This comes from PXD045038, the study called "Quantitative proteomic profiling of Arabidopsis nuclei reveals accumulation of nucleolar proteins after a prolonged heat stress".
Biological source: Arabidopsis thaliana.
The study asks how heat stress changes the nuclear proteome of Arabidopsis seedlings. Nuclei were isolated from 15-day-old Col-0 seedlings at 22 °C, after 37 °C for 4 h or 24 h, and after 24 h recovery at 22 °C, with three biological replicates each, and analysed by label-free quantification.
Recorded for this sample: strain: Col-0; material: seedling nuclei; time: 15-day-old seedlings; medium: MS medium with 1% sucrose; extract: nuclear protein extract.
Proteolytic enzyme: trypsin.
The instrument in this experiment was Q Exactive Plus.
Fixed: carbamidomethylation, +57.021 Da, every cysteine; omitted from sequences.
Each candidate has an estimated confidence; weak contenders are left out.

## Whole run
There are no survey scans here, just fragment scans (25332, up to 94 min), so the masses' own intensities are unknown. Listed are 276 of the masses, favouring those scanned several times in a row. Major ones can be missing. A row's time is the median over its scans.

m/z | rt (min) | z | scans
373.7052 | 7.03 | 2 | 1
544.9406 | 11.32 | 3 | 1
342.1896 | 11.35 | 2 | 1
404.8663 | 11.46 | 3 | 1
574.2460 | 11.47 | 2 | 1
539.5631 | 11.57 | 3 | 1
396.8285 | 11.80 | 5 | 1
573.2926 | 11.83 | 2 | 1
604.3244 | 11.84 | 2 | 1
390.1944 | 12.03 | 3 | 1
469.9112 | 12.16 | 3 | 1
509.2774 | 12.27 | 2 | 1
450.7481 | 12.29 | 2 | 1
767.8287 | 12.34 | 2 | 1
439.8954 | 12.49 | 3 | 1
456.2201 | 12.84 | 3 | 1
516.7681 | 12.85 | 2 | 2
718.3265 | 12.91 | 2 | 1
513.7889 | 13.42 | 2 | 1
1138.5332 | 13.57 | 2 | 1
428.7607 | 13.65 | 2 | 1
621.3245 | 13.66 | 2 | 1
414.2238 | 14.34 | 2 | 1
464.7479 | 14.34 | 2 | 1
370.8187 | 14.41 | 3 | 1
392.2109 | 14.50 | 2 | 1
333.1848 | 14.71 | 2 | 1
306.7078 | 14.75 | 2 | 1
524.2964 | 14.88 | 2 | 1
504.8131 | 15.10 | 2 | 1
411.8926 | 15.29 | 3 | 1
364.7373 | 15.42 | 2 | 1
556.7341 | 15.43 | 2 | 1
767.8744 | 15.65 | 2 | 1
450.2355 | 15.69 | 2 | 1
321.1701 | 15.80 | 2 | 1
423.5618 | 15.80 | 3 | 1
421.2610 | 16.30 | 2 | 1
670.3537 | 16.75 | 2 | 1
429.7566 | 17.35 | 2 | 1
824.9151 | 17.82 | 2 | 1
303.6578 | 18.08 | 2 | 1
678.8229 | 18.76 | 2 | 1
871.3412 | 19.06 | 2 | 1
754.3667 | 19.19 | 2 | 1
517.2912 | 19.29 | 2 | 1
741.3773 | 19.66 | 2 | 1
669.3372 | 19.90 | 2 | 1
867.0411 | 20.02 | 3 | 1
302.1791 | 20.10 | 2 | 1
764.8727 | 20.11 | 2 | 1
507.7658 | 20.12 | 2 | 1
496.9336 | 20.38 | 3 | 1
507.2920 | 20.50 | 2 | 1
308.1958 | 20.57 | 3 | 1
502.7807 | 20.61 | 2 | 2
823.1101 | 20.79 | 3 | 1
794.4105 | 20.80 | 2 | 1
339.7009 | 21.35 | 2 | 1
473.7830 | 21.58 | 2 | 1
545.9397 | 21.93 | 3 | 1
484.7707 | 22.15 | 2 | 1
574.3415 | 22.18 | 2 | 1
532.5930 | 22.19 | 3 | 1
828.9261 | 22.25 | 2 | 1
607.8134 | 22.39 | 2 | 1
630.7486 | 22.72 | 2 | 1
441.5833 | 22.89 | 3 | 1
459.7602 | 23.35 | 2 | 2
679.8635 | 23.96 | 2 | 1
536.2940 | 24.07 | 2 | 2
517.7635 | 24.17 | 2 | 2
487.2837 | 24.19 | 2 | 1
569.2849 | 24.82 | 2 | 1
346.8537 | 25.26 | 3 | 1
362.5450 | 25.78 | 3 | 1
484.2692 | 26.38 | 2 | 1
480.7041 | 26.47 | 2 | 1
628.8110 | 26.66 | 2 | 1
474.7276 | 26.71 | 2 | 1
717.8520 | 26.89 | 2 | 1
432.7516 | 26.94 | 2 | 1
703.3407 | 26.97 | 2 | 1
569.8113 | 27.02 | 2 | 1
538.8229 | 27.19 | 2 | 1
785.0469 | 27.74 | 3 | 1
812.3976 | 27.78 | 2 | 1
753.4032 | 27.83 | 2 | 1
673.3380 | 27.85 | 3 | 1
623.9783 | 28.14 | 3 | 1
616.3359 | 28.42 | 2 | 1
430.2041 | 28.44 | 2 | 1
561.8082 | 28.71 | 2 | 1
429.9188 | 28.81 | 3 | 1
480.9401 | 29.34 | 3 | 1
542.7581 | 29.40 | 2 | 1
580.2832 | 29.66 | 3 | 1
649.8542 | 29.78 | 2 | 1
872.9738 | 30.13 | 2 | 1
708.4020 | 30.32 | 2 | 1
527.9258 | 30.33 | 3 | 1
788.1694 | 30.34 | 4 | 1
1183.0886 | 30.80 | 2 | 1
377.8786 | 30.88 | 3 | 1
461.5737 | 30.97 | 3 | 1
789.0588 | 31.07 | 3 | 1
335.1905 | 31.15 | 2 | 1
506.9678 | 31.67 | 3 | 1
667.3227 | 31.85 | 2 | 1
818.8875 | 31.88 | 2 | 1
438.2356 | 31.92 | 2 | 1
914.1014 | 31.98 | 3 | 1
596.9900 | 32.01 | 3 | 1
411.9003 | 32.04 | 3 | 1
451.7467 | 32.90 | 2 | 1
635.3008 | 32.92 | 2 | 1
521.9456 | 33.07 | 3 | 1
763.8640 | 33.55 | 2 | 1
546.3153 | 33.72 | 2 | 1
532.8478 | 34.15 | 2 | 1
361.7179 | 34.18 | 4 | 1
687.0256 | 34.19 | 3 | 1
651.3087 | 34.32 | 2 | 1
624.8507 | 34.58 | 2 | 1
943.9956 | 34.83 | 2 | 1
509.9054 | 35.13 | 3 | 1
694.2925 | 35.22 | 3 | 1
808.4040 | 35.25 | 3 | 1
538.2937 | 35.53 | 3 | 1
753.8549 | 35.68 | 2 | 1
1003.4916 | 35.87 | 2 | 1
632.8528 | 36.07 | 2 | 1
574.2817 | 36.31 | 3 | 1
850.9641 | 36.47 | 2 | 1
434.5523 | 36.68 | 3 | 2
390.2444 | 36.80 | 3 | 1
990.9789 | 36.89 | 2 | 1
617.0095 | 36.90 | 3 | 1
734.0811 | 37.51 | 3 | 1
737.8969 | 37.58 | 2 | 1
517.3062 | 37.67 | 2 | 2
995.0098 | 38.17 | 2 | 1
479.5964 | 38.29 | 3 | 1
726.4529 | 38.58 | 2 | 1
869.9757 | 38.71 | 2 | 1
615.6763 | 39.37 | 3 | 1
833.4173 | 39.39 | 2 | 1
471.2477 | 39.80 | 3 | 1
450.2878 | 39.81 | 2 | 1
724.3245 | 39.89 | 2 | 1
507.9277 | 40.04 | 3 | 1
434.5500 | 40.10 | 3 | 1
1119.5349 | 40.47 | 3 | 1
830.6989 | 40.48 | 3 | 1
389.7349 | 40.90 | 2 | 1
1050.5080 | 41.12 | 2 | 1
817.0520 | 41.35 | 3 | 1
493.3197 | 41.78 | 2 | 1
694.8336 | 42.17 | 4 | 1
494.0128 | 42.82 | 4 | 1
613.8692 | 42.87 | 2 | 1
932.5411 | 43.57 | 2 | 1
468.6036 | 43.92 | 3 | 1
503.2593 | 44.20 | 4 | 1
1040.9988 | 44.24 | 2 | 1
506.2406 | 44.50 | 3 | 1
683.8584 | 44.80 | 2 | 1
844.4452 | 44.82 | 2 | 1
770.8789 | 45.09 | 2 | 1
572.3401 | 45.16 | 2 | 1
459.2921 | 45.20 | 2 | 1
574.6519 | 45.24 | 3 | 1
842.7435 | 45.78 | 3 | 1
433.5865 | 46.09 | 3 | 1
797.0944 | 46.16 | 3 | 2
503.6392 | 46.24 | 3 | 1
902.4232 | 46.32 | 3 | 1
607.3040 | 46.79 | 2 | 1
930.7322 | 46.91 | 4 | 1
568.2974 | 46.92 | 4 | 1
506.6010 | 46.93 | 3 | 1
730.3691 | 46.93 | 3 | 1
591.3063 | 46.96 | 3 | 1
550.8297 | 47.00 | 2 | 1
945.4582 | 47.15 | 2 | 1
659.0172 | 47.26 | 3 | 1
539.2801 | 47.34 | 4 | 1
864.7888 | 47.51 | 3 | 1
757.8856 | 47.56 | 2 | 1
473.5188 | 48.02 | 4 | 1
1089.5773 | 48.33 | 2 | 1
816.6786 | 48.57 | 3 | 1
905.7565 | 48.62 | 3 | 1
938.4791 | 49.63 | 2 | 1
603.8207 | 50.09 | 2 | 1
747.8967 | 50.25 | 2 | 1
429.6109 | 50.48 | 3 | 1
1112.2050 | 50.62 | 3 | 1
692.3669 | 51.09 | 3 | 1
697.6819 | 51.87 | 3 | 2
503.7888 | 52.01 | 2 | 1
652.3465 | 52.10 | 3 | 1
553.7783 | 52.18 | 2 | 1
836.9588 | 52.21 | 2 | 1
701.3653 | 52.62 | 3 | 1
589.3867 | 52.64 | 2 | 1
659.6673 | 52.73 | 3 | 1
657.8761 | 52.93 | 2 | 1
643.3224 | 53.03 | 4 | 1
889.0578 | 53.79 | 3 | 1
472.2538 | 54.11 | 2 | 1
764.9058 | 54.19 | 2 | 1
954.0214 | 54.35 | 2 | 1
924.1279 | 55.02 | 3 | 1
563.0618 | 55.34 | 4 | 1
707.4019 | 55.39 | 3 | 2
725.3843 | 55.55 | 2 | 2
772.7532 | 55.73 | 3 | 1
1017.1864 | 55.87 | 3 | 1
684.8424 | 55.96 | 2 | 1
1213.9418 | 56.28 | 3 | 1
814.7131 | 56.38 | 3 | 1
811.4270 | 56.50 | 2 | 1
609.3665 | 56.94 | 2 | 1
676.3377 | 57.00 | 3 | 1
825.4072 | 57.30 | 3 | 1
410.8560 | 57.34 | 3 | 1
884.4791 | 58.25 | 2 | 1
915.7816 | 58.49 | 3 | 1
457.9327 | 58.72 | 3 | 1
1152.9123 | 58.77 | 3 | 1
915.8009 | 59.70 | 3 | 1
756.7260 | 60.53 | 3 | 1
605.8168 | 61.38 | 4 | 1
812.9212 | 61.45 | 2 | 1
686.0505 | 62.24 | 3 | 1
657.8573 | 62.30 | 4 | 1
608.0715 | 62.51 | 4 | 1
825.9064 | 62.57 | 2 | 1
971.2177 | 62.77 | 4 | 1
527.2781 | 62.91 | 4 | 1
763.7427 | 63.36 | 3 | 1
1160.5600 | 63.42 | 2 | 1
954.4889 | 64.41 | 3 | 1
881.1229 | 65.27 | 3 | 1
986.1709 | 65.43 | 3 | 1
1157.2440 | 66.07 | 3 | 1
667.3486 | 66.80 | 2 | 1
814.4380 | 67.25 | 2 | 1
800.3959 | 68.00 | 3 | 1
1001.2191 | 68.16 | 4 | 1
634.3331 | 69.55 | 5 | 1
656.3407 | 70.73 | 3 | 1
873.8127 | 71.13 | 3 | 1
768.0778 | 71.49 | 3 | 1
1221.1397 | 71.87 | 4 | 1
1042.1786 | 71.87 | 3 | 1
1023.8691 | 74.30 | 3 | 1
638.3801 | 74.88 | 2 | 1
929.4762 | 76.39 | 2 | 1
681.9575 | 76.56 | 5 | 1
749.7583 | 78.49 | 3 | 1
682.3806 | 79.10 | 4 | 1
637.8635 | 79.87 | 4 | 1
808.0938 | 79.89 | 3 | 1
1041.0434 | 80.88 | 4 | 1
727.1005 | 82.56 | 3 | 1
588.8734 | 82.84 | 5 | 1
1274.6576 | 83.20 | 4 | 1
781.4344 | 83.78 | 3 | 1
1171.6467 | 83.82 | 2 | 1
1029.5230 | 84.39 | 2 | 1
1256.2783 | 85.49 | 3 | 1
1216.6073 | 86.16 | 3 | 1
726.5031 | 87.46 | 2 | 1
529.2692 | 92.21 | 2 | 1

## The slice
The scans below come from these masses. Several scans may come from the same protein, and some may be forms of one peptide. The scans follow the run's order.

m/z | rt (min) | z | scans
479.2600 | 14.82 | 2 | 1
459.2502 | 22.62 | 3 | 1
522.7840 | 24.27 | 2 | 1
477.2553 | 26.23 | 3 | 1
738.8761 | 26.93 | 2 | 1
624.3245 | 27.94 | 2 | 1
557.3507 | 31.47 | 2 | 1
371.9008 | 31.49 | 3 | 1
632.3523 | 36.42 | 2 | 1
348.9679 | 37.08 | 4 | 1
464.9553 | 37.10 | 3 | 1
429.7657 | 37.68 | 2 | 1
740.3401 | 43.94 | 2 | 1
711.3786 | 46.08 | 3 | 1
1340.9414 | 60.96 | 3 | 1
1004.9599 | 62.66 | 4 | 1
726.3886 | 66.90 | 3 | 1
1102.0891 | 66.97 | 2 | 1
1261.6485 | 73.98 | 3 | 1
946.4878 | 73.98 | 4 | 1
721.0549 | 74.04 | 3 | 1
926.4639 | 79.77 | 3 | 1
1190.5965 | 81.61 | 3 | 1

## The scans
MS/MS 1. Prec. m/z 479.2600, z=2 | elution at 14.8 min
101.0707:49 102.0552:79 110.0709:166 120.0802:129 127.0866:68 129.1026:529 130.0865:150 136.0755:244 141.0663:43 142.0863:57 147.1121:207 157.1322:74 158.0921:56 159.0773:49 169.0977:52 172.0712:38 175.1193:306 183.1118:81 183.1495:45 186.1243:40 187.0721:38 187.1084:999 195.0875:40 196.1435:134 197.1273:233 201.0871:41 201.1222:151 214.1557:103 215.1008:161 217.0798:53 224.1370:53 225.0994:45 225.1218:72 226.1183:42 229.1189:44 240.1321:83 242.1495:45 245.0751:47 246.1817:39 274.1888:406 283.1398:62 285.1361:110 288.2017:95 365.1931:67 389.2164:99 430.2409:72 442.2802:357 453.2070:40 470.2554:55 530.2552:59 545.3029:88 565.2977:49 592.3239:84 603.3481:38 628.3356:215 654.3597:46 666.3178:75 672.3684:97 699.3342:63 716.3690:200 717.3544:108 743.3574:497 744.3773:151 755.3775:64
ID: QLGNGVDVR
ID confidence: 99%
Identified fragments: 101.0707 = a1, 158.0921 = y1-NH3, 175.1193 = y1, 214.1557 = a2, 224.1370 = b2-H2O, 225.1218 = b2-NH3, 242.1495 = b2, 274.1888 = y2, 389.2164 = y3, 453.2070 = b5-NH3, 470.2554 = prec-H2O++, 545.3029 = y5, 666.3178 = b7-H2O, 699.3342 = y7-NH3, 716.3690 = y7

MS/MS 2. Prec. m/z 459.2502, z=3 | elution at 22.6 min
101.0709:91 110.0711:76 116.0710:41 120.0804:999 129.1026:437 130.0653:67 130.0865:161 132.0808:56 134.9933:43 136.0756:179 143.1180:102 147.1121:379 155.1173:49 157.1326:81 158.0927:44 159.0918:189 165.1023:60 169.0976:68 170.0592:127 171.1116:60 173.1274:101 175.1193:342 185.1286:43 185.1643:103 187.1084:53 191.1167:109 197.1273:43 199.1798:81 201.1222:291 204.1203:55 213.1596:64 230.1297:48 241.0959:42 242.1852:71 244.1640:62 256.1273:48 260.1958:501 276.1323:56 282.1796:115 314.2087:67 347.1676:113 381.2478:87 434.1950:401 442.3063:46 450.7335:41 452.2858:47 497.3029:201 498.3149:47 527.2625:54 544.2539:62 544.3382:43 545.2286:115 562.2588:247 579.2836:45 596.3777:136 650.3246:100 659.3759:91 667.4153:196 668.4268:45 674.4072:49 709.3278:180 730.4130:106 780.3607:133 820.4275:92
ID: KSPALVAFQSGDR
ID confidence: 99%
Identified fragments: 101.0709 = immonium Q, 120.0804 = immonium F, 158.0927 = y1-NH3, 175.1193 = y1, 256.1273 = int. SPA, 282.1796 = int. PAL, 347.1676 = y3, 381.2478 = int. PALV, 452.2858 = int. PALVA, 544.2539 = y5-H2O, 545.2286 = y5-NH3, 562.2588 = y5, 596.3777 = b6, 667.4153 = b7, 709.3278 = y6, 780.3607 = y7

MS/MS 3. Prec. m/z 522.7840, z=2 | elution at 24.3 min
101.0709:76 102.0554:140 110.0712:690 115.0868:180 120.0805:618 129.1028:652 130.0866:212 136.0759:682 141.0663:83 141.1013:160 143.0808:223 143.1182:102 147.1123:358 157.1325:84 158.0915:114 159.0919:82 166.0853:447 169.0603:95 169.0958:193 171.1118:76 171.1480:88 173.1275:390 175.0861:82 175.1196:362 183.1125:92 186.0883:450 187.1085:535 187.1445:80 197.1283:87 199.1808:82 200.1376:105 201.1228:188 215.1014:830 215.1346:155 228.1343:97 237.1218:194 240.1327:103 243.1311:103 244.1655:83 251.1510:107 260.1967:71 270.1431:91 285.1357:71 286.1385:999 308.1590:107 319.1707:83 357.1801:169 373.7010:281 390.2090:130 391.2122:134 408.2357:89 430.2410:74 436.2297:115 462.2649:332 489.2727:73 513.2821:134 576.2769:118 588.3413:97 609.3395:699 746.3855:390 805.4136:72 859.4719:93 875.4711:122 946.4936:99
ID: ANLHFSLSR
ID confidence: 99%
Identified fragments: 110.0712 = immonium H, 120.0805 = immonium F, 158.0915 = a2, 169.0603 = b2-NH3, 175.1196 = y1, 186.0883 = b2, 373.7010 = y6++, 408.2357 = a4, 430.2410 = y7++, 436.2297 = b4, 462.2649 = y4, 609.3395 = y5, 746.3855 = y6, 859.4719 = y7

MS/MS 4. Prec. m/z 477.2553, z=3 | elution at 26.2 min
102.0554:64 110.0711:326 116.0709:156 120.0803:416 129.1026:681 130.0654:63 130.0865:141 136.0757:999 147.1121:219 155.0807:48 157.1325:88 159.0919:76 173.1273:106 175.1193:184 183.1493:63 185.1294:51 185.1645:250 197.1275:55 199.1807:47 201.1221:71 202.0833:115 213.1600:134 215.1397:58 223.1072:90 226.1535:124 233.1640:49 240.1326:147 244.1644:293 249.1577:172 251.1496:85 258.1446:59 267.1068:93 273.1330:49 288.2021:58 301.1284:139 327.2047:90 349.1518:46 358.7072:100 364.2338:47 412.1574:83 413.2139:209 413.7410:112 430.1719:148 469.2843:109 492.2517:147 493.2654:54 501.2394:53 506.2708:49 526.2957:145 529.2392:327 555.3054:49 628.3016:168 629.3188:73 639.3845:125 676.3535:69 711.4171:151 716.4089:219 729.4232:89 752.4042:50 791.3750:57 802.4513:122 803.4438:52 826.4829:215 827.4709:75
ID: HYEVVYLIHEK
ID confidence: 99%
Identified fragments: 102.0554 = immonium E, 110.0711 = immonium H, 129.1026 = y1-H2O, 130.0865 = y1-NH3, 136.0757 = immonium Y, 147.1121 = y1, 258.1446 = y2-H2O, 273.1330 = a2, 301.1284 = b2, 364.2338 = int. LIH, 412.1574 = b3-H2O, 413.2139 = y3, 430.1719 = b3, 526.2957 = y4, 529.2392 = b4, 628.3016 = b5, 639.3845 = y5, 791.3750 = b6, 802.4513 = y6

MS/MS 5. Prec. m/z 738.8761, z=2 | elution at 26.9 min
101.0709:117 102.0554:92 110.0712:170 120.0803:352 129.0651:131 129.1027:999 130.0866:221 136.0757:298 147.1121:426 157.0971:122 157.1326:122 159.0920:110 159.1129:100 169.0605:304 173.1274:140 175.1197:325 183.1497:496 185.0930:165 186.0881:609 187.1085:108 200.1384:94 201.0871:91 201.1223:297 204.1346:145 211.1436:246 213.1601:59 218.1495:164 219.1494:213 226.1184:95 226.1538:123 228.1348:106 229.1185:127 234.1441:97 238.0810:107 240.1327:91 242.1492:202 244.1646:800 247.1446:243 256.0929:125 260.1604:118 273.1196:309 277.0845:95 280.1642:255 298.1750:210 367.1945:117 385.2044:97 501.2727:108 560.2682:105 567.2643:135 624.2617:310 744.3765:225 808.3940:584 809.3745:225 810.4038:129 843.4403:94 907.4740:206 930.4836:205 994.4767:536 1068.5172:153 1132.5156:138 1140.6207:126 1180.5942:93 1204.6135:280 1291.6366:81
ID: GQSPISVAINEM[Oxidation]SK
ID confidence: 99%
Identified fragments: 101.0709 = immonium Q, 102.0554 = immonium E, 129.1027 = y1-H2O, 130.0866 = y1-NH3, 147.1121 = y1, 169.0605 = b2-NH3, 186.0881 = b2, 234.1441 = y2, 256.0929 = b3-NH3, 273.1196 = b3, 280.1642 = int. SPI-H2O, 298.1750 = int. SPI, 385.2044 = int. SPIS, 560.2682 = y5-CH4SO, 624.2617 = y5, 808.3940 = y7, 930.4836 = y9-CH4SO, 994.4767 = y9, 1140.6207 = y11-CH4SO, 1204.6135 = y11, 1291.6366 = y12

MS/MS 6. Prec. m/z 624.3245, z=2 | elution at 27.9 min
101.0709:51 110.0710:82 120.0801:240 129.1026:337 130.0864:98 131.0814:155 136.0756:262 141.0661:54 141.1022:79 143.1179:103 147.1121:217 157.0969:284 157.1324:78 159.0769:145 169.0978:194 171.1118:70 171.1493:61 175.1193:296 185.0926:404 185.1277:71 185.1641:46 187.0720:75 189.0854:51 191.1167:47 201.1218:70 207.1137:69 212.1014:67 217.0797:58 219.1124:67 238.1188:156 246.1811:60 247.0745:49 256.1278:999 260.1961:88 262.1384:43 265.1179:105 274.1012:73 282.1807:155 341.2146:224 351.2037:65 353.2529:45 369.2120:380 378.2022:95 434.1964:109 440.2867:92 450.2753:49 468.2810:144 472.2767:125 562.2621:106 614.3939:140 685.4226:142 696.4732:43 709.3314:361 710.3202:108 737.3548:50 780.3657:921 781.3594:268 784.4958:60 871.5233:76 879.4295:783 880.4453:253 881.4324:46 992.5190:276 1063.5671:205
Relative to scan 2, this peptide measures about 128.09 Da lighter. Recurring here: that scan's y1, y5, y6 and y7. Shifted by that mass: that scan's b6 to 468.2810 (b5 here).
ID: SPALVAFQSGDR
ID confidence: 99%
Identified fragments: 101.0709 = immonium Q, 120.0801 = immonium F, 141.1022 = int. PA-CO, 143.1179 = int. VA-CO, 157.0969 = a2, 157.1324 = int. AL-CO, 169.0978 = int. PA, 171.1118 = int. VA, 175.1193 = y1, 185.0926 = b2, 185.1277 = int. AL, 191.1167 = int. AF-CO, 219.1124 = int. AF, 238.1188 = b3-H2O, 256.1278 = b3, 282.1807 = int. PAL, 351.2037 = b4-H2O, 369.2120 = b4, 434.1964 = y4, 440.2867 = a5, 450.2753 = b5-H2O, 468.2810 = b5, 562.2621 = y5, 709.3314 = y6, 780.3657 = y7, 879.4295 = y8, 992.5190 = y9, 1063.5671 = y10

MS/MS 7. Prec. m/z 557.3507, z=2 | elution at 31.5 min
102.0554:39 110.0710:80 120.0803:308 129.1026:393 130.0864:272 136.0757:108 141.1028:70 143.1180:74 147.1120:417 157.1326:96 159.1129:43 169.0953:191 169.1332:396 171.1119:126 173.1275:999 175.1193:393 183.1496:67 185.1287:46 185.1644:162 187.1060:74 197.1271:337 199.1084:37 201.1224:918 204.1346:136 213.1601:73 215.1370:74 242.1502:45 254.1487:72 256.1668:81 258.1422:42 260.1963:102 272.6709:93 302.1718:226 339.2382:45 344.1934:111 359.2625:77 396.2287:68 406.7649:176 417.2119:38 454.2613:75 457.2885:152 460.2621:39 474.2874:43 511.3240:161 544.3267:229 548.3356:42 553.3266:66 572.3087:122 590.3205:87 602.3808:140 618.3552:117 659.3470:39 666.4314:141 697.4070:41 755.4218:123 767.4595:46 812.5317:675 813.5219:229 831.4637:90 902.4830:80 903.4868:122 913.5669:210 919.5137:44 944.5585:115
ID: SLTPLKDVLK
ID confidence: 99%
Identified fragments: 129.1026 = y1-H2O, 130.0864 = y1-NH3, 147.1120 = y1, 171.1119 = int. TP-CO, 173.1275 = a2, 185.1644 = int. VL-CO, 197.1271 = int. LT-H2O, 199.1084 = int. TP, 201.1224 = b2, 213.1601 = int. VL, 215.1370 = int. LT, 260.1963 = y2, 302.1718 = b3, 339.2382 = int. PLK, 359.2625 = y3, 406.7649 = y7++, 454.2613 = int. PLKD, 457.2885 = y8++, 474.2874 = y4, 548.3356 = prec-H2O++, 602.3808 = y5, 755.4218 = b7, 812.5317 = y7, 913.5669 = y8

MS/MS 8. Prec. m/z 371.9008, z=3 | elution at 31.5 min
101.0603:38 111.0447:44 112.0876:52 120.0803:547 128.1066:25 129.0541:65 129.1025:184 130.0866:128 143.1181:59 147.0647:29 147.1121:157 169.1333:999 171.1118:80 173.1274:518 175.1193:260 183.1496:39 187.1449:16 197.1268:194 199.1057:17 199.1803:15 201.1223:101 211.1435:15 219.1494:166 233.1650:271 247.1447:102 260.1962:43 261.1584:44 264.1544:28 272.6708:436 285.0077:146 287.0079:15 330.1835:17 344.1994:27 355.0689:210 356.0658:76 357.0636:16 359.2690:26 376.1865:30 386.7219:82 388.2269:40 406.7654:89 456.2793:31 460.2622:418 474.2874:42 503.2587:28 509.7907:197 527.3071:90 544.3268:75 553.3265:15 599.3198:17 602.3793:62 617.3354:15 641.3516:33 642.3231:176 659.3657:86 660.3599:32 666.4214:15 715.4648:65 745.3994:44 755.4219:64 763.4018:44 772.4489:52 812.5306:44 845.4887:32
Same neutral mass as scan 7, in a different charge state and at about the same time. Shared peaks include that scan's b7, y1, y2, y3, y4, y5, y7 and y7++.
ID: SLTPLKDVLK
ID confidence: 99%
Identified fragments: 129.1025 = y1-H2O, 130.0866 = y1-NH3, 147.1121 = y1, 173.1274 = a2, 201.1223 = b2, 260.1962 = y2, 359.2690 = y3, 406.7654 = y7++, 456.2793 = y4-H2O, 474.2874 = y4, 602.3793 = y5, 715.4648 = y6, 755.4219 = b7, 812.5306 = y7

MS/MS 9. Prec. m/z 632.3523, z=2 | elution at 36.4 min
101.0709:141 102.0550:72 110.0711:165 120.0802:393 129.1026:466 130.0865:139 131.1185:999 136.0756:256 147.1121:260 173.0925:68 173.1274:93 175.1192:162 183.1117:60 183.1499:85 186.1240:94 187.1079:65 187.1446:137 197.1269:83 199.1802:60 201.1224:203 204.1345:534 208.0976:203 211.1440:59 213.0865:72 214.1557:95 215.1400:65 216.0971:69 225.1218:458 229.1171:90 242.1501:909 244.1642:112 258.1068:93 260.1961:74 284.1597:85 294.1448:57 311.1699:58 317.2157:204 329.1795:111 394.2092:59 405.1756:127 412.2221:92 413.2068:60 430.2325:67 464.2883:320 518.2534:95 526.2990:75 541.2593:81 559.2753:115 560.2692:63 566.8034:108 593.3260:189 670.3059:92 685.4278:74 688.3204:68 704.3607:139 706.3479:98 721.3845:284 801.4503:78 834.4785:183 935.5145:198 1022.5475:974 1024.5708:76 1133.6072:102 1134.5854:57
ID: LQSTIQEFIGK
ID confidence: 99%
Identified fragments: 101.0709 = immonium Q, 102.0550 = immonium E, 120.0802 = immonium F, 129.1026 = y1-H2O, 130.0865 = y1-NH3, 147.1121 = y1, 186.1240 = y2-H2O, 187.1079 = y2-NH3, 187.1446 = int. TI-CO, 197.1269 = int. TI-H2O, 204.1345 = y2, 214.1557 = a2, 215.1400 = int. TI, 216.0971 = int. QS, 225.1218 = b2-NH3, 242.1501 = b2, 258.1068 = int. QE, 311.1699 = b3-H2O, 317.2157 = y3, 329.1795 = b3, 405.1756 = int. QEF, 412.2221 = b4-H2O, 413.2068 = b4-NH3, 430.2325 = b4, 464.2883 = y4, 566.8034 = y10-H2O++, 593.3260 = y5, 704.3607 = y6-NH3, 721.3845 = y6, 834.4785 = y7, 935.5145 = y8, 1022.5475 = y9

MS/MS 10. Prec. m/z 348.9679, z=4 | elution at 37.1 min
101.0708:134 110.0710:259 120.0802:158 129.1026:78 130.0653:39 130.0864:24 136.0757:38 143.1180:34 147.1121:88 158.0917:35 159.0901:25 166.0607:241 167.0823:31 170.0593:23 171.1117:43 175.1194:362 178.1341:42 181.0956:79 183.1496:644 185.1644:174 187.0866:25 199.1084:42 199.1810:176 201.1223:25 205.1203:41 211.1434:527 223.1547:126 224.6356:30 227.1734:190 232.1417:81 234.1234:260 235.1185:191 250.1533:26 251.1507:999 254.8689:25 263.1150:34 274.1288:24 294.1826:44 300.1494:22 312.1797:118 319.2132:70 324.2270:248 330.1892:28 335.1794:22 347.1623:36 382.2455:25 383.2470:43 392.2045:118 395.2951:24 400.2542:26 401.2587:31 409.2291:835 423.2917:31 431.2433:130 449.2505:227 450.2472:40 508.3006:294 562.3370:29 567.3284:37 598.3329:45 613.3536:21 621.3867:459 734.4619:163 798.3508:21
ID: LHPTLPLLVPHR
ID confidence: 99%
Identified fragments: 110.0710 = immonium H, 158.0917 = y1-NH3, 171.1117 = int. PT-CO, 175.1194 = y1, 183.1496 = int. LP-CO, 199.1084 = int. PT, 205.1203 = y3++, 211.1434 = int. LP, 223.1547 = a2, 235.1185 = int. HP, 251.1507 = b2, 312.1797 = y2, 324.2270 = int. LPL, 330.1892 = b3-H2O, 392.2045 = y3-NH3, 409.2291 = y3, 431.2433 = b4-H2O, 449.2505 = b4, 508.3006 = y4, 562.3370 = b5, 621.3867 = y5, 734.4619 = y6

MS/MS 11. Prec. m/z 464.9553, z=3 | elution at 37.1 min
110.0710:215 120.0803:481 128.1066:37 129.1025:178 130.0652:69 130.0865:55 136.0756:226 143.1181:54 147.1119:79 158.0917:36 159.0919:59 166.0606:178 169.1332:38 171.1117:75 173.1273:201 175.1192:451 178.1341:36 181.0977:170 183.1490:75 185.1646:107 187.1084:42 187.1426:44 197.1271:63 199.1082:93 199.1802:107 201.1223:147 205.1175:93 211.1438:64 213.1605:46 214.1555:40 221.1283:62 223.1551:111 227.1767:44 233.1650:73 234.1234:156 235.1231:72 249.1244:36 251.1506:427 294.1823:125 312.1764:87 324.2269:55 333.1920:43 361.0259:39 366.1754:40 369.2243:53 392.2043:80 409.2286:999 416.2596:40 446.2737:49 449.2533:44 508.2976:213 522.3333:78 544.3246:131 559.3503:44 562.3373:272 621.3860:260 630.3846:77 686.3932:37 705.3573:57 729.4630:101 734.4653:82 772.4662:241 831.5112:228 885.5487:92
The same neutral mass as scan 10, at another charge and at about the same time. The peaks in common include scan 10's b5, y1, y2, y3, y3++, y4, y5 and y6.
ID: LHPTLPLLVPHR
ID confidence: 99%
Identified fragments: 110.0710 = immonium H, 158.0917 = y1-NH3, 169.1332 = int. VP-CO, 171.1117 = int. PT-CO, 175.1192 = y1, 181.0977 = int. PT-H2O, 183.1490 = int. LP-CO, 185.1646 = int. LV-CO, 197.1271 = int. VP, 199.1082 = int. PT, 199.1802 = int. LL-CO, 205.1175 = y3++, 211.1438 = int. LP, 213.1605 = int. LV, 223.1551 = a2, 227.1767 = int. LL, 251.1506 = b2, 312.1764 = y2, 324.2269 = int. LPL, 392.2043 = y3-NH3, 409.2286 = y3, 416.2596 = y7++, 449.2533 = b4, 508.2976 = y4, 544.3246 = b5-H2O, 562.3373 = b5, 621.3860 = y5, 734.4653 = y6, 772.4662 = b7, 831.5112 = y7, 885.5487 = b8

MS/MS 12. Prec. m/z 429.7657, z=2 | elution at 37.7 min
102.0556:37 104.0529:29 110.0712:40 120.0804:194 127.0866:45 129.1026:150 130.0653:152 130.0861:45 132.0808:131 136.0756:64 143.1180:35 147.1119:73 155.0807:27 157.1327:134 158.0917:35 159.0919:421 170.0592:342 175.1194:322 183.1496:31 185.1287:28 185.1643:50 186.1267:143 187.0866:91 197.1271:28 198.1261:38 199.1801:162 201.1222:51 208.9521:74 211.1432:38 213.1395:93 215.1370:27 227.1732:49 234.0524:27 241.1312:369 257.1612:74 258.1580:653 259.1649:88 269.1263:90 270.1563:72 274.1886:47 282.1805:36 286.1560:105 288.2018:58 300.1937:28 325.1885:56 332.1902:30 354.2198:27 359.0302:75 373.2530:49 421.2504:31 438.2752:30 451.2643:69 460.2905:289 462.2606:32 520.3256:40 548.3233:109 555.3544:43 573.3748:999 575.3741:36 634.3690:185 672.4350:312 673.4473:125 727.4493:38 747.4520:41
ID: WVLSVVR
ID confidence: 99%
Identified fragments: 158.0917 = y1-NH3, 159.0919 = immonium W, 175.1194 = y1, 201.1222 = int. LS, 257.1612 = y2-NH3, 258.1580 = a2, 274.1886 = y2, 282.1805 = int. VLS-H2O, 286.1560 = b2, 300.1937 = int. VLS, 373.2530 = y3, 421.2504 = prec-NH3++, 460.2905 = y4, 573.3748 = y5, 672.4350 = y6

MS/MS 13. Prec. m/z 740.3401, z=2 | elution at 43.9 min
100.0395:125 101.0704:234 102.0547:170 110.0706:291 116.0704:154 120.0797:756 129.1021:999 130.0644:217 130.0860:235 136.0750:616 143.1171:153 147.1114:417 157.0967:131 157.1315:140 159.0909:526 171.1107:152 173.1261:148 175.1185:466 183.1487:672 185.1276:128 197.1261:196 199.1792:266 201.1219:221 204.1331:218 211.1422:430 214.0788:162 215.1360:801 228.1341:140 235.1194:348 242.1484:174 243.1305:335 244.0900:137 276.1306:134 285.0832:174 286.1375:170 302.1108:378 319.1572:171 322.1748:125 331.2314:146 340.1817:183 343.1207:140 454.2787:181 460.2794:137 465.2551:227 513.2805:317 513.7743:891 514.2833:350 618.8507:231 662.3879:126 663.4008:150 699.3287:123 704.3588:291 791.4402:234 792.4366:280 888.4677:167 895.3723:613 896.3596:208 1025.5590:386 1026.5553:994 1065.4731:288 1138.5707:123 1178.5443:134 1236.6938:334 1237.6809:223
ID: WDLGLGGQSMEMR
ID confidence: 90%
Identified fragments: 101.0704 = immonium Q, 102.0547 = immonium E, 159.0909 = immonium W, 175.1185 = y1, 302.1108 = b2, 699.3287 = b7, 895.3723 = y8, 1065.4731 = y10, 1178.5443 = y11

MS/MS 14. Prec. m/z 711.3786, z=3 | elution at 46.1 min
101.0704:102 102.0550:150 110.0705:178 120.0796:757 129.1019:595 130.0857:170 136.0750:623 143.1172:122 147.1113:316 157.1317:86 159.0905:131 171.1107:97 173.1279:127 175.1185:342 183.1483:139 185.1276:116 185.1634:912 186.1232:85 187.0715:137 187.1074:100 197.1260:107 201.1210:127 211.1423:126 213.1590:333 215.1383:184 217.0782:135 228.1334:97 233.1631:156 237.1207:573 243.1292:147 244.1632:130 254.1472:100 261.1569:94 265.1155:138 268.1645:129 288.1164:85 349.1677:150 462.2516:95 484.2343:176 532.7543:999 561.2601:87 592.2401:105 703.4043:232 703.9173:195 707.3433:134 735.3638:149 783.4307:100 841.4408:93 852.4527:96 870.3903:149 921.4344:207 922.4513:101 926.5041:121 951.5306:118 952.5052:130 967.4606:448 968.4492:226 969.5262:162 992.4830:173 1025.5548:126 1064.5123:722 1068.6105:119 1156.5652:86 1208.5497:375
ID: IPVKDMVVSVPPYFGQAER
ID confidence: 90%
Identified fragments: 101.0704 = immonium Q, 102.0550 = immonium E, 120.0796 = immonium F, 136.0750 = immonium Y, 175.1185 = y1, 183.1483 = a2, 211.1423 = b2, 243.1292 = y4-H2O++, 268.1645 = b5-H2O++, 484.2343 = y8++, 532.7543 = y9++, 707.3433 = y6, 783.4307 = b7, 951.5306 = b9-H2O, 952.5052 = b9-NH3, 967.4606 = y8, 969.5262 = b9, 1064.5123 = y9, 1068.6105 = b10

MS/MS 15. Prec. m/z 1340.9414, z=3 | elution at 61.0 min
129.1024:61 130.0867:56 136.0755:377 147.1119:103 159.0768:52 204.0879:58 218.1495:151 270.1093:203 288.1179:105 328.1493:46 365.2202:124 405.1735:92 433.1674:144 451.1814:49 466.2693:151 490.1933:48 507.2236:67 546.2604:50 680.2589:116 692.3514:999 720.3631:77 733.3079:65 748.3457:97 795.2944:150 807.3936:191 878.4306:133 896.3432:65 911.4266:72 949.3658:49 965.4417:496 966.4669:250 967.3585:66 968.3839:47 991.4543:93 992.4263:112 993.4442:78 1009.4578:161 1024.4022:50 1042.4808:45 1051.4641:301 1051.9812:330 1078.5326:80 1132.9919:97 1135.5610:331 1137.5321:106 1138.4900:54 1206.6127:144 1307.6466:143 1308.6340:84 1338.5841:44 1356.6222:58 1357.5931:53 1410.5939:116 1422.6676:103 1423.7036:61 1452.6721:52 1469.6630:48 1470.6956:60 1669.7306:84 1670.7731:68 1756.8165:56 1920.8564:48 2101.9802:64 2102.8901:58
ID: YLGPFSENTPSYLTGEYPGDYGW[Trp->Kynurenin]DTAGLSADPETFAK
ID confidence: 35%
Alternatives: something else (prob. 65%)
Identified fragments: 129.1024 = y1-H2O, 130.0867 = y1-NH3, 136.0755 = immonium Y, 147.1119 = y1, 159.0768 = int. TG, 218.1495 = y2, 270.1093 = int. PGD, 288.1179 = int. TGE, 328.1493 = int. PET, 365.2202 = y3, 433.1674 = int. YPGD, 451.1814 = int. TGEY, 466.2693 = y4, 490.1933 = int. PGDYG, 692.3514 = y6, 807.3936 = y7, 878.4306 = y8, 965.4417 = y9, 991.4543 = b9-H2O, 992.4263 = b9-NH3, 1009.4578 = b9, 1042.4808 = y20-H2O++, 1051.4641 = y20++, 1078.5326 = y10, 1132.9919 = y21++, 1135.5610 = y11, 1206.6127 = y12, 1307.6466 = y13, 1338.5841 = b12-H2O, 1356.6222 = b12, 1422.6676 = y14, 1452.6721 = b13-NH3, 1669.7306 = y31-H2O++, 1756.8165 = b16, 1920.8564 = y36-NH3++

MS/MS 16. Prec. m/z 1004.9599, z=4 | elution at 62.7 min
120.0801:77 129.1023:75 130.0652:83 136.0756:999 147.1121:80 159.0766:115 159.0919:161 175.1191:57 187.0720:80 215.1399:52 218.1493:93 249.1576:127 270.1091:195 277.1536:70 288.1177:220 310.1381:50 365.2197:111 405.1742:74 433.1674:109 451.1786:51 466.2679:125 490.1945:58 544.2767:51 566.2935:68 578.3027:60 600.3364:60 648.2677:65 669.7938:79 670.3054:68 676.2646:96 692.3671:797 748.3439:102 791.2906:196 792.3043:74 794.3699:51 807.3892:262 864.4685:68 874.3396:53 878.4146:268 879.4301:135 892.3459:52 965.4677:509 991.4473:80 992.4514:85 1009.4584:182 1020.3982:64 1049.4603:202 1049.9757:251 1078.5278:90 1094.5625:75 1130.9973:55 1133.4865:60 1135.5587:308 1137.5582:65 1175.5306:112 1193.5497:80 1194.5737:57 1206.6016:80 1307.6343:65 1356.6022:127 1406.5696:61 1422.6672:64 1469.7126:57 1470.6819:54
ID: YLGPFSENTPSYLTGEYPGDYGWDTAGLSADPETFAK
ID confidence: 99%
Identified fragments: 120.0801 = immonium F, 129.1023 = y1-H2O, 136.0756 = immonium Y, 147.1121 = y1, 159.0766 = int. TG, 159.0919 = immonium W, 187.0720 = int. GE, 215.1399 = int. LT, 218.1493 = y2, 249.1576 = a2, 270.1091 = int. PGD, 277.1536 = b2, 288.1177 = int. TGE, 365.2197 = y3, 433.1674 = int. YPGD, 451.1786 = int. TGEY, 466.2679 = y4, 490.1945 = int. PGDYG, 578.3027 = b5, 692.3671 = y6, 794.3699 = b7, 807.3892 = y7, 878.4146 = y8, 965.4677 = y9, 991.4473 = b9-H2O, 992.4514 = b9-NH3, 1009.4584 = b9, 1049.4603 = y20++, 1078.5278 = y10, 1130.9973 = y21++, 1135.5587 = y11, 1175.5306 = b11-H2O, 1193.5497 = b11, 1206.6016 = y12, 1307.6343 = y13, 1356.6022 = b12, 1422.6672 = y14, 1469.7126 = b13

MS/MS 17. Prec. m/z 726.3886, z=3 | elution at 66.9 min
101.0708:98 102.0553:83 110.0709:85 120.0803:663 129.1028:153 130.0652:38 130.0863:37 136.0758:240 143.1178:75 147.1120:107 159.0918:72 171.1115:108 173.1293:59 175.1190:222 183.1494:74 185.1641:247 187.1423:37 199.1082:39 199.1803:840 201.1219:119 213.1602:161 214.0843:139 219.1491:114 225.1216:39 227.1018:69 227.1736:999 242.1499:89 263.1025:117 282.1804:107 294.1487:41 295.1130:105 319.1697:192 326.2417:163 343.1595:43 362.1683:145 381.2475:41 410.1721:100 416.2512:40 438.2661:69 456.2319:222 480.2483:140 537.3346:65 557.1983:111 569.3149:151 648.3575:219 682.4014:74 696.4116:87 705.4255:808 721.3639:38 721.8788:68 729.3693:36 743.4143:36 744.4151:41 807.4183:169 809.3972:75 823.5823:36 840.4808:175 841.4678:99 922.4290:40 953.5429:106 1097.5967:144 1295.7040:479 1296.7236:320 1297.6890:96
ID: LLVFDFM[Oxidation]PTGSLSALLHGSR
ID confidence: 99%
Identified fragments: 110.0709 = immonium H, 120.0803 = immonium F, 171.1115 = int. PT-CO, 173.1293 = int. SL-CO, 175.1190 = y1, 185.1641 = int. LV-CO, 199.1082 = int. PT, 199.1803 = a2, 201.1219 = int. SL, 213.1602 = int. LV, 227.1736 = b2, 263.1025 = int. FD, 295.1130 = int. FM[Oxidation], 319.1697 = y3, 326.2417 = b3, 343.1595 = int. PTGS, 362.1683 = int. VFD, 410.1721 = int. FDF, 456.2319 = y4, 569.3149 = y5, 648.3575 = y13++, 682.4014 = y6, 721.8788 = y14++, 840.4808 = y8, 953.5429 = y9, 1097.5967 = y11, 1295.7040 = y13

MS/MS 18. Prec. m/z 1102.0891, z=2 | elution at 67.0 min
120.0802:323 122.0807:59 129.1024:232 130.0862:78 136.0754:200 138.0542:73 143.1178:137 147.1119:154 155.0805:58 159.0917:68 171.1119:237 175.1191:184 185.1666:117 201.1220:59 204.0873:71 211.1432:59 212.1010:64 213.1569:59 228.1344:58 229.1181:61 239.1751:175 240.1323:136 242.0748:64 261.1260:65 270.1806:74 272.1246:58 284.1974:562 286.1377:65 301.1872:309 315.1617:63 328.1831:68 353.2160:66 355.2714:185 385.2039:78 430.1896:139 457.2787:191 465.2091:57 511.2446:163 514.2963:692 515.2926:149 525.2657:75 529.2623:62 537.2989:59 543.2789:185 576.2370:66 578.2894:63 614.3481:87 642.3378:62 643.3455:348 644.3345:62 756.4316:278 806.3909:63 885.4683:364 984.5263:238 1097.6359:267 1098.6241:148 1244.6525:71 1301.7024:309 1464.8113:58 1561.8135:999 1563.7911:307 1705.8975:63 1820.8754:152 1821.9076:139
ID: LGIVDGSPYGFLVELEGPNVK
ID confidence: 99%
Identified fragments: 120.0802 = immonium F, 129.1024 = y1-H2O, 130.0862 = y1-NH3, 136.0754 = immonium Y, 143.1178 = a2, 147.1119 = y1, 155.0805 = int. GP, 171.1119 = b2, 201.1220 = int. VE-CO, 212.1010 = int. PN, 213.1569 = int. IV, 229.1181 = int. VE, 270.1806 = int. GIV, 272.1246 = int. VDG, 284.1974 = b3, 328.1831 = int. IVD, 385.2039 = int. GIVD, 457.2787 = y4, 465.2091 = int. PYGF, 514.2963 = y5, 537.2989 = b6-H2O, 614.3481 = a7, 642.3378 = b7, 643.3455 = y6, 756.4316 = y7, 885.4683 = y8, 984.5263 = y9, 1097.6359 = y10, 1301.7024 = y12, 1561.8135 = y14, 1705.8975 = y16, 1820.8754 = y17

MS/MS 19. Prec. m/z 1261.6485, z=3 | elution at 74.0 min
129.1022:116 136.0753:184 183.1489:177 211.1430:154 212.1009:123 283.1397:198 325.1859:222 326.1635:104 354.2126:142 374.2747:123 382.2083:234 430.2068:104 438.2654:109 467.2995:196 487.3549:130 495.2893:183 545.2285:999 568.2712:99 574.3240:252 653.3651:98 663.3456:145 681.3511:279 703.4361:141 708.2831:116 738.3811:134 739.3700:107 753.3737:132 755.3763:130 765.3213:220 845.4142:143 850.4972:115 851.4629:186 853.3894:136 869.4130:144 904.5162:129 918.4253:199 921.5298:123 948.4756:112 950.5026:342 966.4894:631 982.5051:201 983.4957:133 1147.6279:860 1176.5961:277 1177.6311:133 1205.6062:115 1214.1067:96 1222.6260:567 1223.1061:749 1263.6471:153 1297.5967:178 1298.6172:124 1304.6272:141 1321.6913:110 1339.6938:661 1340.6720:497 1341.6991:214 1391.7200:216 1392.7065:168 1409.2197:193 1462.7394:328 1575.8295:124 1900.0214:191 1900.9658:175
ID: IGGGPLGEGLDPLYPGGAFDPLNLAEDPEAFSELKVK
ID confidence: 90%
Identified fragments: 129.1022 = y1-H2O, 136.0753 = immonium Y, 183.1489 = int. PL-CO, 211.1430 = int. PL, 212.1009 = int. GGP, 283.1397 = int. PGGA, 325.1859 = int. PLN, 354.2126 = a5, 374.2747 = y3, 382.2083 = b5, 430.2068 = int. PGGAF, 467.2995 = a6, 487.3549 = y4, 495.2893 = b6, 574.3240 = y10++, 653.3651 = a8, 663.3456 = b8-H2O, 681.3511 = b8, 703.4361 = y6, 738.3811 = b9, 850.4972 = y7, 851.4629 = b10, 904.5162 = y8-NH3, 921.5298 = y8, 948.4756 = b11-H2O, 950.5026 = y17++, 966.4894 = b11, 1147.6279 = y10, 1214.1067 = y23-NH3++, 1222.6260 = y23++, 1321.6913 = b14-H2O, 1339.6938 = b14, 1391.7200 = y12, 1409.2197 = y26++, 1462.7394 = y13, 1575.8295 = y14, 1900.0214 = y17

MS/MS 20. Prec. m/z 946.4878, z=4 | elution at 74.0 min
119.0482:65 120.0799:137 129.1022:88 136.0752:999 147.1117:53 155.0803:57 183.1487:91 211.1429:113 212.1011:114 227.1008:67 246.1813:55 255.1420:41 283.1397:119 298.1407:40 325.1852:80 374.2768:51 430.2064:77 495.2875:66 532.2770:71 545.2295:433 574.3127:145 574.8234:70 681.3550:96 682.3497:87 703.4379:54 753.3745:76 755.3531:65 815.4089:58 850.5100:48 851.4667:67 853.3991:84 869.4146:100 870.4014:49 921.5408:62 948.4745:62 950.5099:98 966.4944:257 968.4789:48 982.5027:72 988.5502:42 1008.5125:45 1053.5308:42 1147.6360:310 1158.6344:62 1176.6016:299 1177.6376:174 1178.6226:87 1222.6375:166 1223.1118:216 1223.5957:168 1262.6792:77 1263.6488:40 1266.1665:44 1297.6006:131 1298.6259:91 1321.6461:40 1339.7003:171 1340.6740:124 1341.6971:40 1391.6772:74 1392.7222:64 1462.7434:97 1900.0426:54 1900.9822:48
Same neutral mass as scan 19, at another charge and at about the same time. Shared peaks include scan 19's y7, y8, y10, y10++, y13, y17, y17++ and y23++.
ID: IGGGPLGEGLDPLYPGGAFDPLNLAEDPEAFSELKVK
ID confidence: 90%
Identified fragments: 120.0799 = immonium F, 129.1022 = y1-H2O, 136.0752 = immonium Y, 147.1117 = y1, 155.0803 = int. GP, 183.1487 = int. PL-CO, 211.1429 = int. PL, 212.1011 = int. GGP, 227.1008 = int. PE, 246.1813 = y2, 283.1397 = int. PGGA, 298.1407 = int. PEA, 325.1852 = int. PLN, 374.2768 = y3, 430.2064 = int. PGGAF, 495.2875 = b6, 574.3127 = y10++, 681.3550 = b8, 703.4379 = y6, 815.4089 = y23+++, 850.5100 = y7, 851.4667 = b10, 921.5408 = y8, 948.4745 = b11-H2O, 950.5099 = y17++, 966.4944 = b11, 1147.6360 = y10, 1158.6344 = b13-H2O, 1222.6375 = y23++, 1262.6792 = y11, 1339.7003 = b14, 1462.7434 = y13, 1900.0426 = y17

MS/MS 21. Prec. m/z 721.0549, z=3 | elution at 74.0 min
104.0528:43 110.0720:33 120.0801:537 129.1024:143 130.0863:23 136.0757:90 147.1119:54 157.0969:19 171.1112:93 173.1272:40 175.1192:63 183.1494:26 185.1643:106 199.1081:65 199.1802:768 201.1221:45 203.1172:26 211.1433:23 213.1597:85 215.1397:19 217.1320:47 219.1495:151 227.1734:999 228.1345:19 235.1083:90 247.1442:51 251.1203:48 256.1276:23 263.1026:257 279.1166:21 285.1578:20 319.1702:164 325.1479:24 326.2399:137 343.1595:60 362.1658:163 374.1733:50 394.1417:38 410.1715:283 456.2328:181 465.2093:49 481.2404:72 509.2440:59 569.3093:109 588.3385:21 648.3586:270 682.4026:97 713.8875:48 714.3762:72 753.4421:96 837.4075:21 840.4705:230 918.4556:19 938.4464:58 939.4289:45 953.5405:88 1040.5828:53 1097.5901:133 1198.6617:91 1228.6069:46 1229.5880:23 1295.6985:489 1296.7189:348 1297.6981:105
Relative to scan 17, the neutral mass is about 16.00 Da lighter. Recurring here: scan 17's y4, y5, y6, y8, y9, y11, y13 and y13++. Moved by the same mass, divided by the ion's charge: that scan's y14++ to 713.8875.
ID: LLVFDFMPTGSLSALLHGSR
ID confidence: 99%
Identified fragments: 104.0528 = immonium M, 110.0720 = immonium H, 120.0801 = immonium F, 171.1112 = int. PT-CO, 173.1272 = int. SL-CO, 175.1192 = y1, 185.1643 = int. LV-CO, 199.1081 = int. PT, 199.1802 = a2, 201.1221 = int. SL, 213.1597 = int. LV, 219.1495 = int. VF-CO, 227.1734 = b2, 235.1083 = int. FD-CO, 247.1442 = int. VF, 251.1203 = int. FM-CO, 256.1276 = int. PTG, 263.1026 = int. FD, 279.1166 = int. FM, 285.1578 = y5++, 319.1702 = y3, 326.2399 = b3, 343.1595 = int. PTGS, 394.1417 = int. DFM, 410.1715 = int. FDF, 456.2328 = y4, 569.3093 = y5, 588.3385 = b5, 648.3586 = y13++, 682.4026 = y6, 713.8875 = y14++, 753.4421 = y7, 840.4705 = y8, 918.4556 = y17++, 953.5405 = y9, 1040.5828 = y10, 1097.5901 = y11, 1198.6617 = y12, 1295.6985 = y13

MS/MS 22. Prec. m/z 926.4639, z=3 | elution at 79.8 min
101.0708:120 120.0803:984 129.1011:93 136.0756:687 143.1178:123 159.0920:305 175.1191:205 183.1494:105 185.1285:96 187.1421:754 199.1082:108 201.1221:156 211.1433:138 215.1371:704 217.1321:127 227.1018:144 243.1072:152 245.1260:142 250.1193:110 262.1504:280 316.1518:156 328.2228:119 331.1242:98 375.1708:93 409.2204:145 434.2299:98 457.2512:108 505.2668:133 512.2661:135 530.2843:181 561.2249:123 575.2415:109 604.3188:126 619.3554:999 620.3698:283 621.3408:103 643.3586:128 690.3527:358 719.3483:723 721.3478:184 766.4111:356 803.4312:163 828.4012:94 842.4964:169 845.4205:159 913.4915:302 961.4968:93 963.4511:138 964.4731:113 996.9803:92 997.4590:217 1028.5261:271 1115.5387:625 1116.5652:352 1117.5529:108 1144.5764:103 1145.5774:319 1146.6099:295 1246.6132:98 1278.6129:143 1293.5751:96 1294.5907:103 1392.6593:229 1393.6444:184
ID: TLISDISDIEGIQNYSDFFPLFSR
ID confidence: 99%
Identified fragments: 101.0708 = immonium Q, 120.0803 = immonium F, 136.0756 = immonium Y, 175.1191 = y1, 183.1494 = int. PL-CO, 187.1421 = a2, 201.1221 = int. IS, 211.1433 = int. PL, 215.1371 = b2, 243.1072 = int. QN, 245.1260 = y2-NH3, 262.1504 = y2, 316.1518 = int. ISD, 328.2228 = b3, 409.2204 = y3, 457.2512 = y7++, 505.2668 = y4-NH3, 512.2661 = b5-H2O, 530.2843 = b5, 619.3554 = y5, 643.3586 = b6, 766.4111 = y6, 845.4205 = b8, 913.4915 = y7, 1028.5261 = y8, 1115.5387 = y9, 1144.5764 = b11, 1278.6129 = y10, 1392.6593 = y11

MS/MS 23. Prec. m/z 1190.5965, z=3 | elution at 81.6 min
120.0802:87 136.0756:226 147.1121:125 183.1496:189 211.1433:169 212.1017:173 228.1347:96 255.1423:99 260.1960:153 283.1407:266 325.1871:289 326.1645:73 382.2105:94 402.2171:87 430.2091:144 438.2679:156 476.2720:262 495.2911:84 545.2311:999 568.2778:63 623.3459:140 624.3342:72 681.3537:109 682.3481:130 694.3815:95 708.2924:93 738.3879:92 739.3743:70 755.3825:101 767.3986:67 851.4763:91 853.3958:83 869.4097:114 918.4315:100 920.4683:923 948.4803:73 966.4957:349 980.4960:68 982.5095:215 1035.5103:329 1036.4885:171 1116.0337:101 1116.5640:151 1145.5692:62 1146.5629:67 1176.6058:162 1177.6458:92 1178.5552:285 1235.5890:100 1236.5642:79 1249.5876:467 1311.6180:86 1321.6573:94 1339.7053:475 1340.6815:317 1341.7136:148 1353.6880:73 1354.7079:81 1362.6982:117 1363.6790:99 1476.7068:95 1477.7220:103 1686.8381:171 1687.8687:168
Relative to scan 20, this peptide measures about 213.15 Da lighter. The peaks in common include that scan's b6, b8, b10, b11, b14 and y1. Moved by the same mass: that scan's y13 to 1249.5876 (y11 here).
ID: IGGGPLGEGLDPLYPGGAFDPLNLAE[Methyl]DPEAFSELK
ID confidence: 90%
Identified fragments: 120.0802 = immonium F, 136.0756 = immonium Y, 147.1121 = y1, 183.1496 = int. PL-CO, 211.1433 = int. PL, 212.1017 = int. GGP, 228.1347 = b3, 260.1960 = y2, 283.1407 = int. PGGA, 325.1871 = int. PLN, 382.2105 = b5, 430.2091 = int. PGGAF, 438.2679 = int. PLNL, 476.2720 = y4, 495.2911 = b6, 545.2311 = int. PGGAFD, 623.3459 = y5, 681.3537 = b8, 694.3815 = y6, 738.3879 = b9, 851.4763 = b10, 920.4683 = y8, 948.4803 = b11-H2O, 966.4957 = b11, 1035.5103 = y9, 1116.0337 = y21++, 1176.6058 = b13, 1178.5552 = y10, 1249.5876 = y11, 1321.6573 = b14-H2O, 1339.7053 = b14, 1362.6982 = y12, 1476.7068 = y13, 1477.7220 = y13 isotope, 1686.8381 = y15

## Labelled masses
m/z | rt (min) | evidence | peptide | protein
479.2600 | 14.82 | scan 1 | QLGNGVDVR | HSP70-17
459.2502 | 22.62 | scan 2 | KSPALVAFQSGDR | HSP70-17
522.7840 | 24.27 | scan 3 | ANLHFSLSR | HSP70-17
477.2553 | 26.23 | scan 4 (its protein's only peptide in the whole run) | HYEVVYLIHEK | RFC3 (rests on one peptide)
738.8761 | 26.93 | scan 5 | GQSPISVAINEM[Oxidation]SK | HSP70-17
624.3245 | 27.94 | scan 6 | SPALVAFQSGDR | HSP70-17
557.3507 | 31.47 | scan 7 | SLTPLKDVLK | HSP70-17
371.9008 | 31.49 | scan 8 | SLTPLKDVLK | HSP70-17
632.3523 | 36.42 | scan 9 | LQSTIQEFIGK | HSP70-17
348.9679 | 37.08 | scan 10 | LHPTLPLLVPHR | CYP706A1
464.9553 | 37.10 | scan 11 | LHPTLPLLVPHR | CYP706A1
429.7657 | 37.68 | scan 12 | WVLSVVR | At2g26730
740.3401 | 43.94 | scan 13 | WDLGLGGQSMEMR | HSP70-17
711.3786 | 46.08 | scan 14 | IPVKDMVVSVPPYFGQAER | HSP70-17
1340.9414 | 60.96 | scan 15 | YLGPFSENTPSYLTGEYPGDYGW[Trp->Kynurenin]DTAGLSADPETFAK (only a guess) | LHCB2.4 (or a close relative), if the peptide is right
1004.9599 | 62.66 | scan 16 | YLGPFSENTPSYLTGEYPGDYGWDTAGLSADPETFAK | LHCB2.4 (or a close relative)
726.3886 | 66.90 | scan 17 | LLVFDFM[Oxidation]PTGSLSALLHGSR | At2g26730
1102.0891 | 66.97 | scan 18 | LGIVDGSPYGFLVELEGPNVK | HSP70-17
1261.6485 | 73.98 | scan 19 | IGGGPLGEGLDPLYPGGAFDPLNLAEDPEAFSELKVK | LHCB2.4 (or a close relative)
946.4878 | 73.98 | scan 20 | IGGGPLGEGLDPLYPGGAFDPLNLAEDPEAFSELKVK | LHCB2.4 (or a close relative)
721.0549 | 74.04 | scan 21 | LLVFDFMPTGSLSALLHGSR | At2g26730
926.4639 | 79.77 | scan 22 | TLISDISDIEGIQNYSDFFPLFSR | CYP706A1
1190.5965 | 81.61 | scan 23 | IGGGPLGEGLDPLYPGGAFDPLNLAE[Methyl]DPEAFSELK | LHCB2.4 (or a close relative)

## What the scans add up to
- Scans 1, 2, 3, 5, 6, 7, 8, 9, 13, 14 and 18: 10 peptides of Heat shock 70 kDa protein 17 (HSP70-17, F4JMJ1). These scans cover residues 46-59, 61-73, 160-178, 260-272, 284-292, 351-360, 384-394, 428-448 and 525-533 of its 867 residues.
- Scans 10, 11 and 22: 2 peptides of Cytochrome P450, family 706, subfamily A, polypeptide 1 (CYP706A1, F4JLY4). These scans cover residues 259-282 and 416-427 of its 557 residues.
- Scans 12, 17 and 21: 2 peptides of Probable inactive receptor kinase At2g26730 (At2g26730, O48788). These scans cover residues 420-439 and 560-566 of its 658 residues.
- Scans 16, 19, 20 and 23: 3 peptides of Chlorophyll a-b binding protein 2.4, chloroplastic (LHCB2.4, Q9XF87). These scans cover residues 58-94 and 177-213 of its 266 residues. Each could also come from a close relative. Scan 15 may belong here too.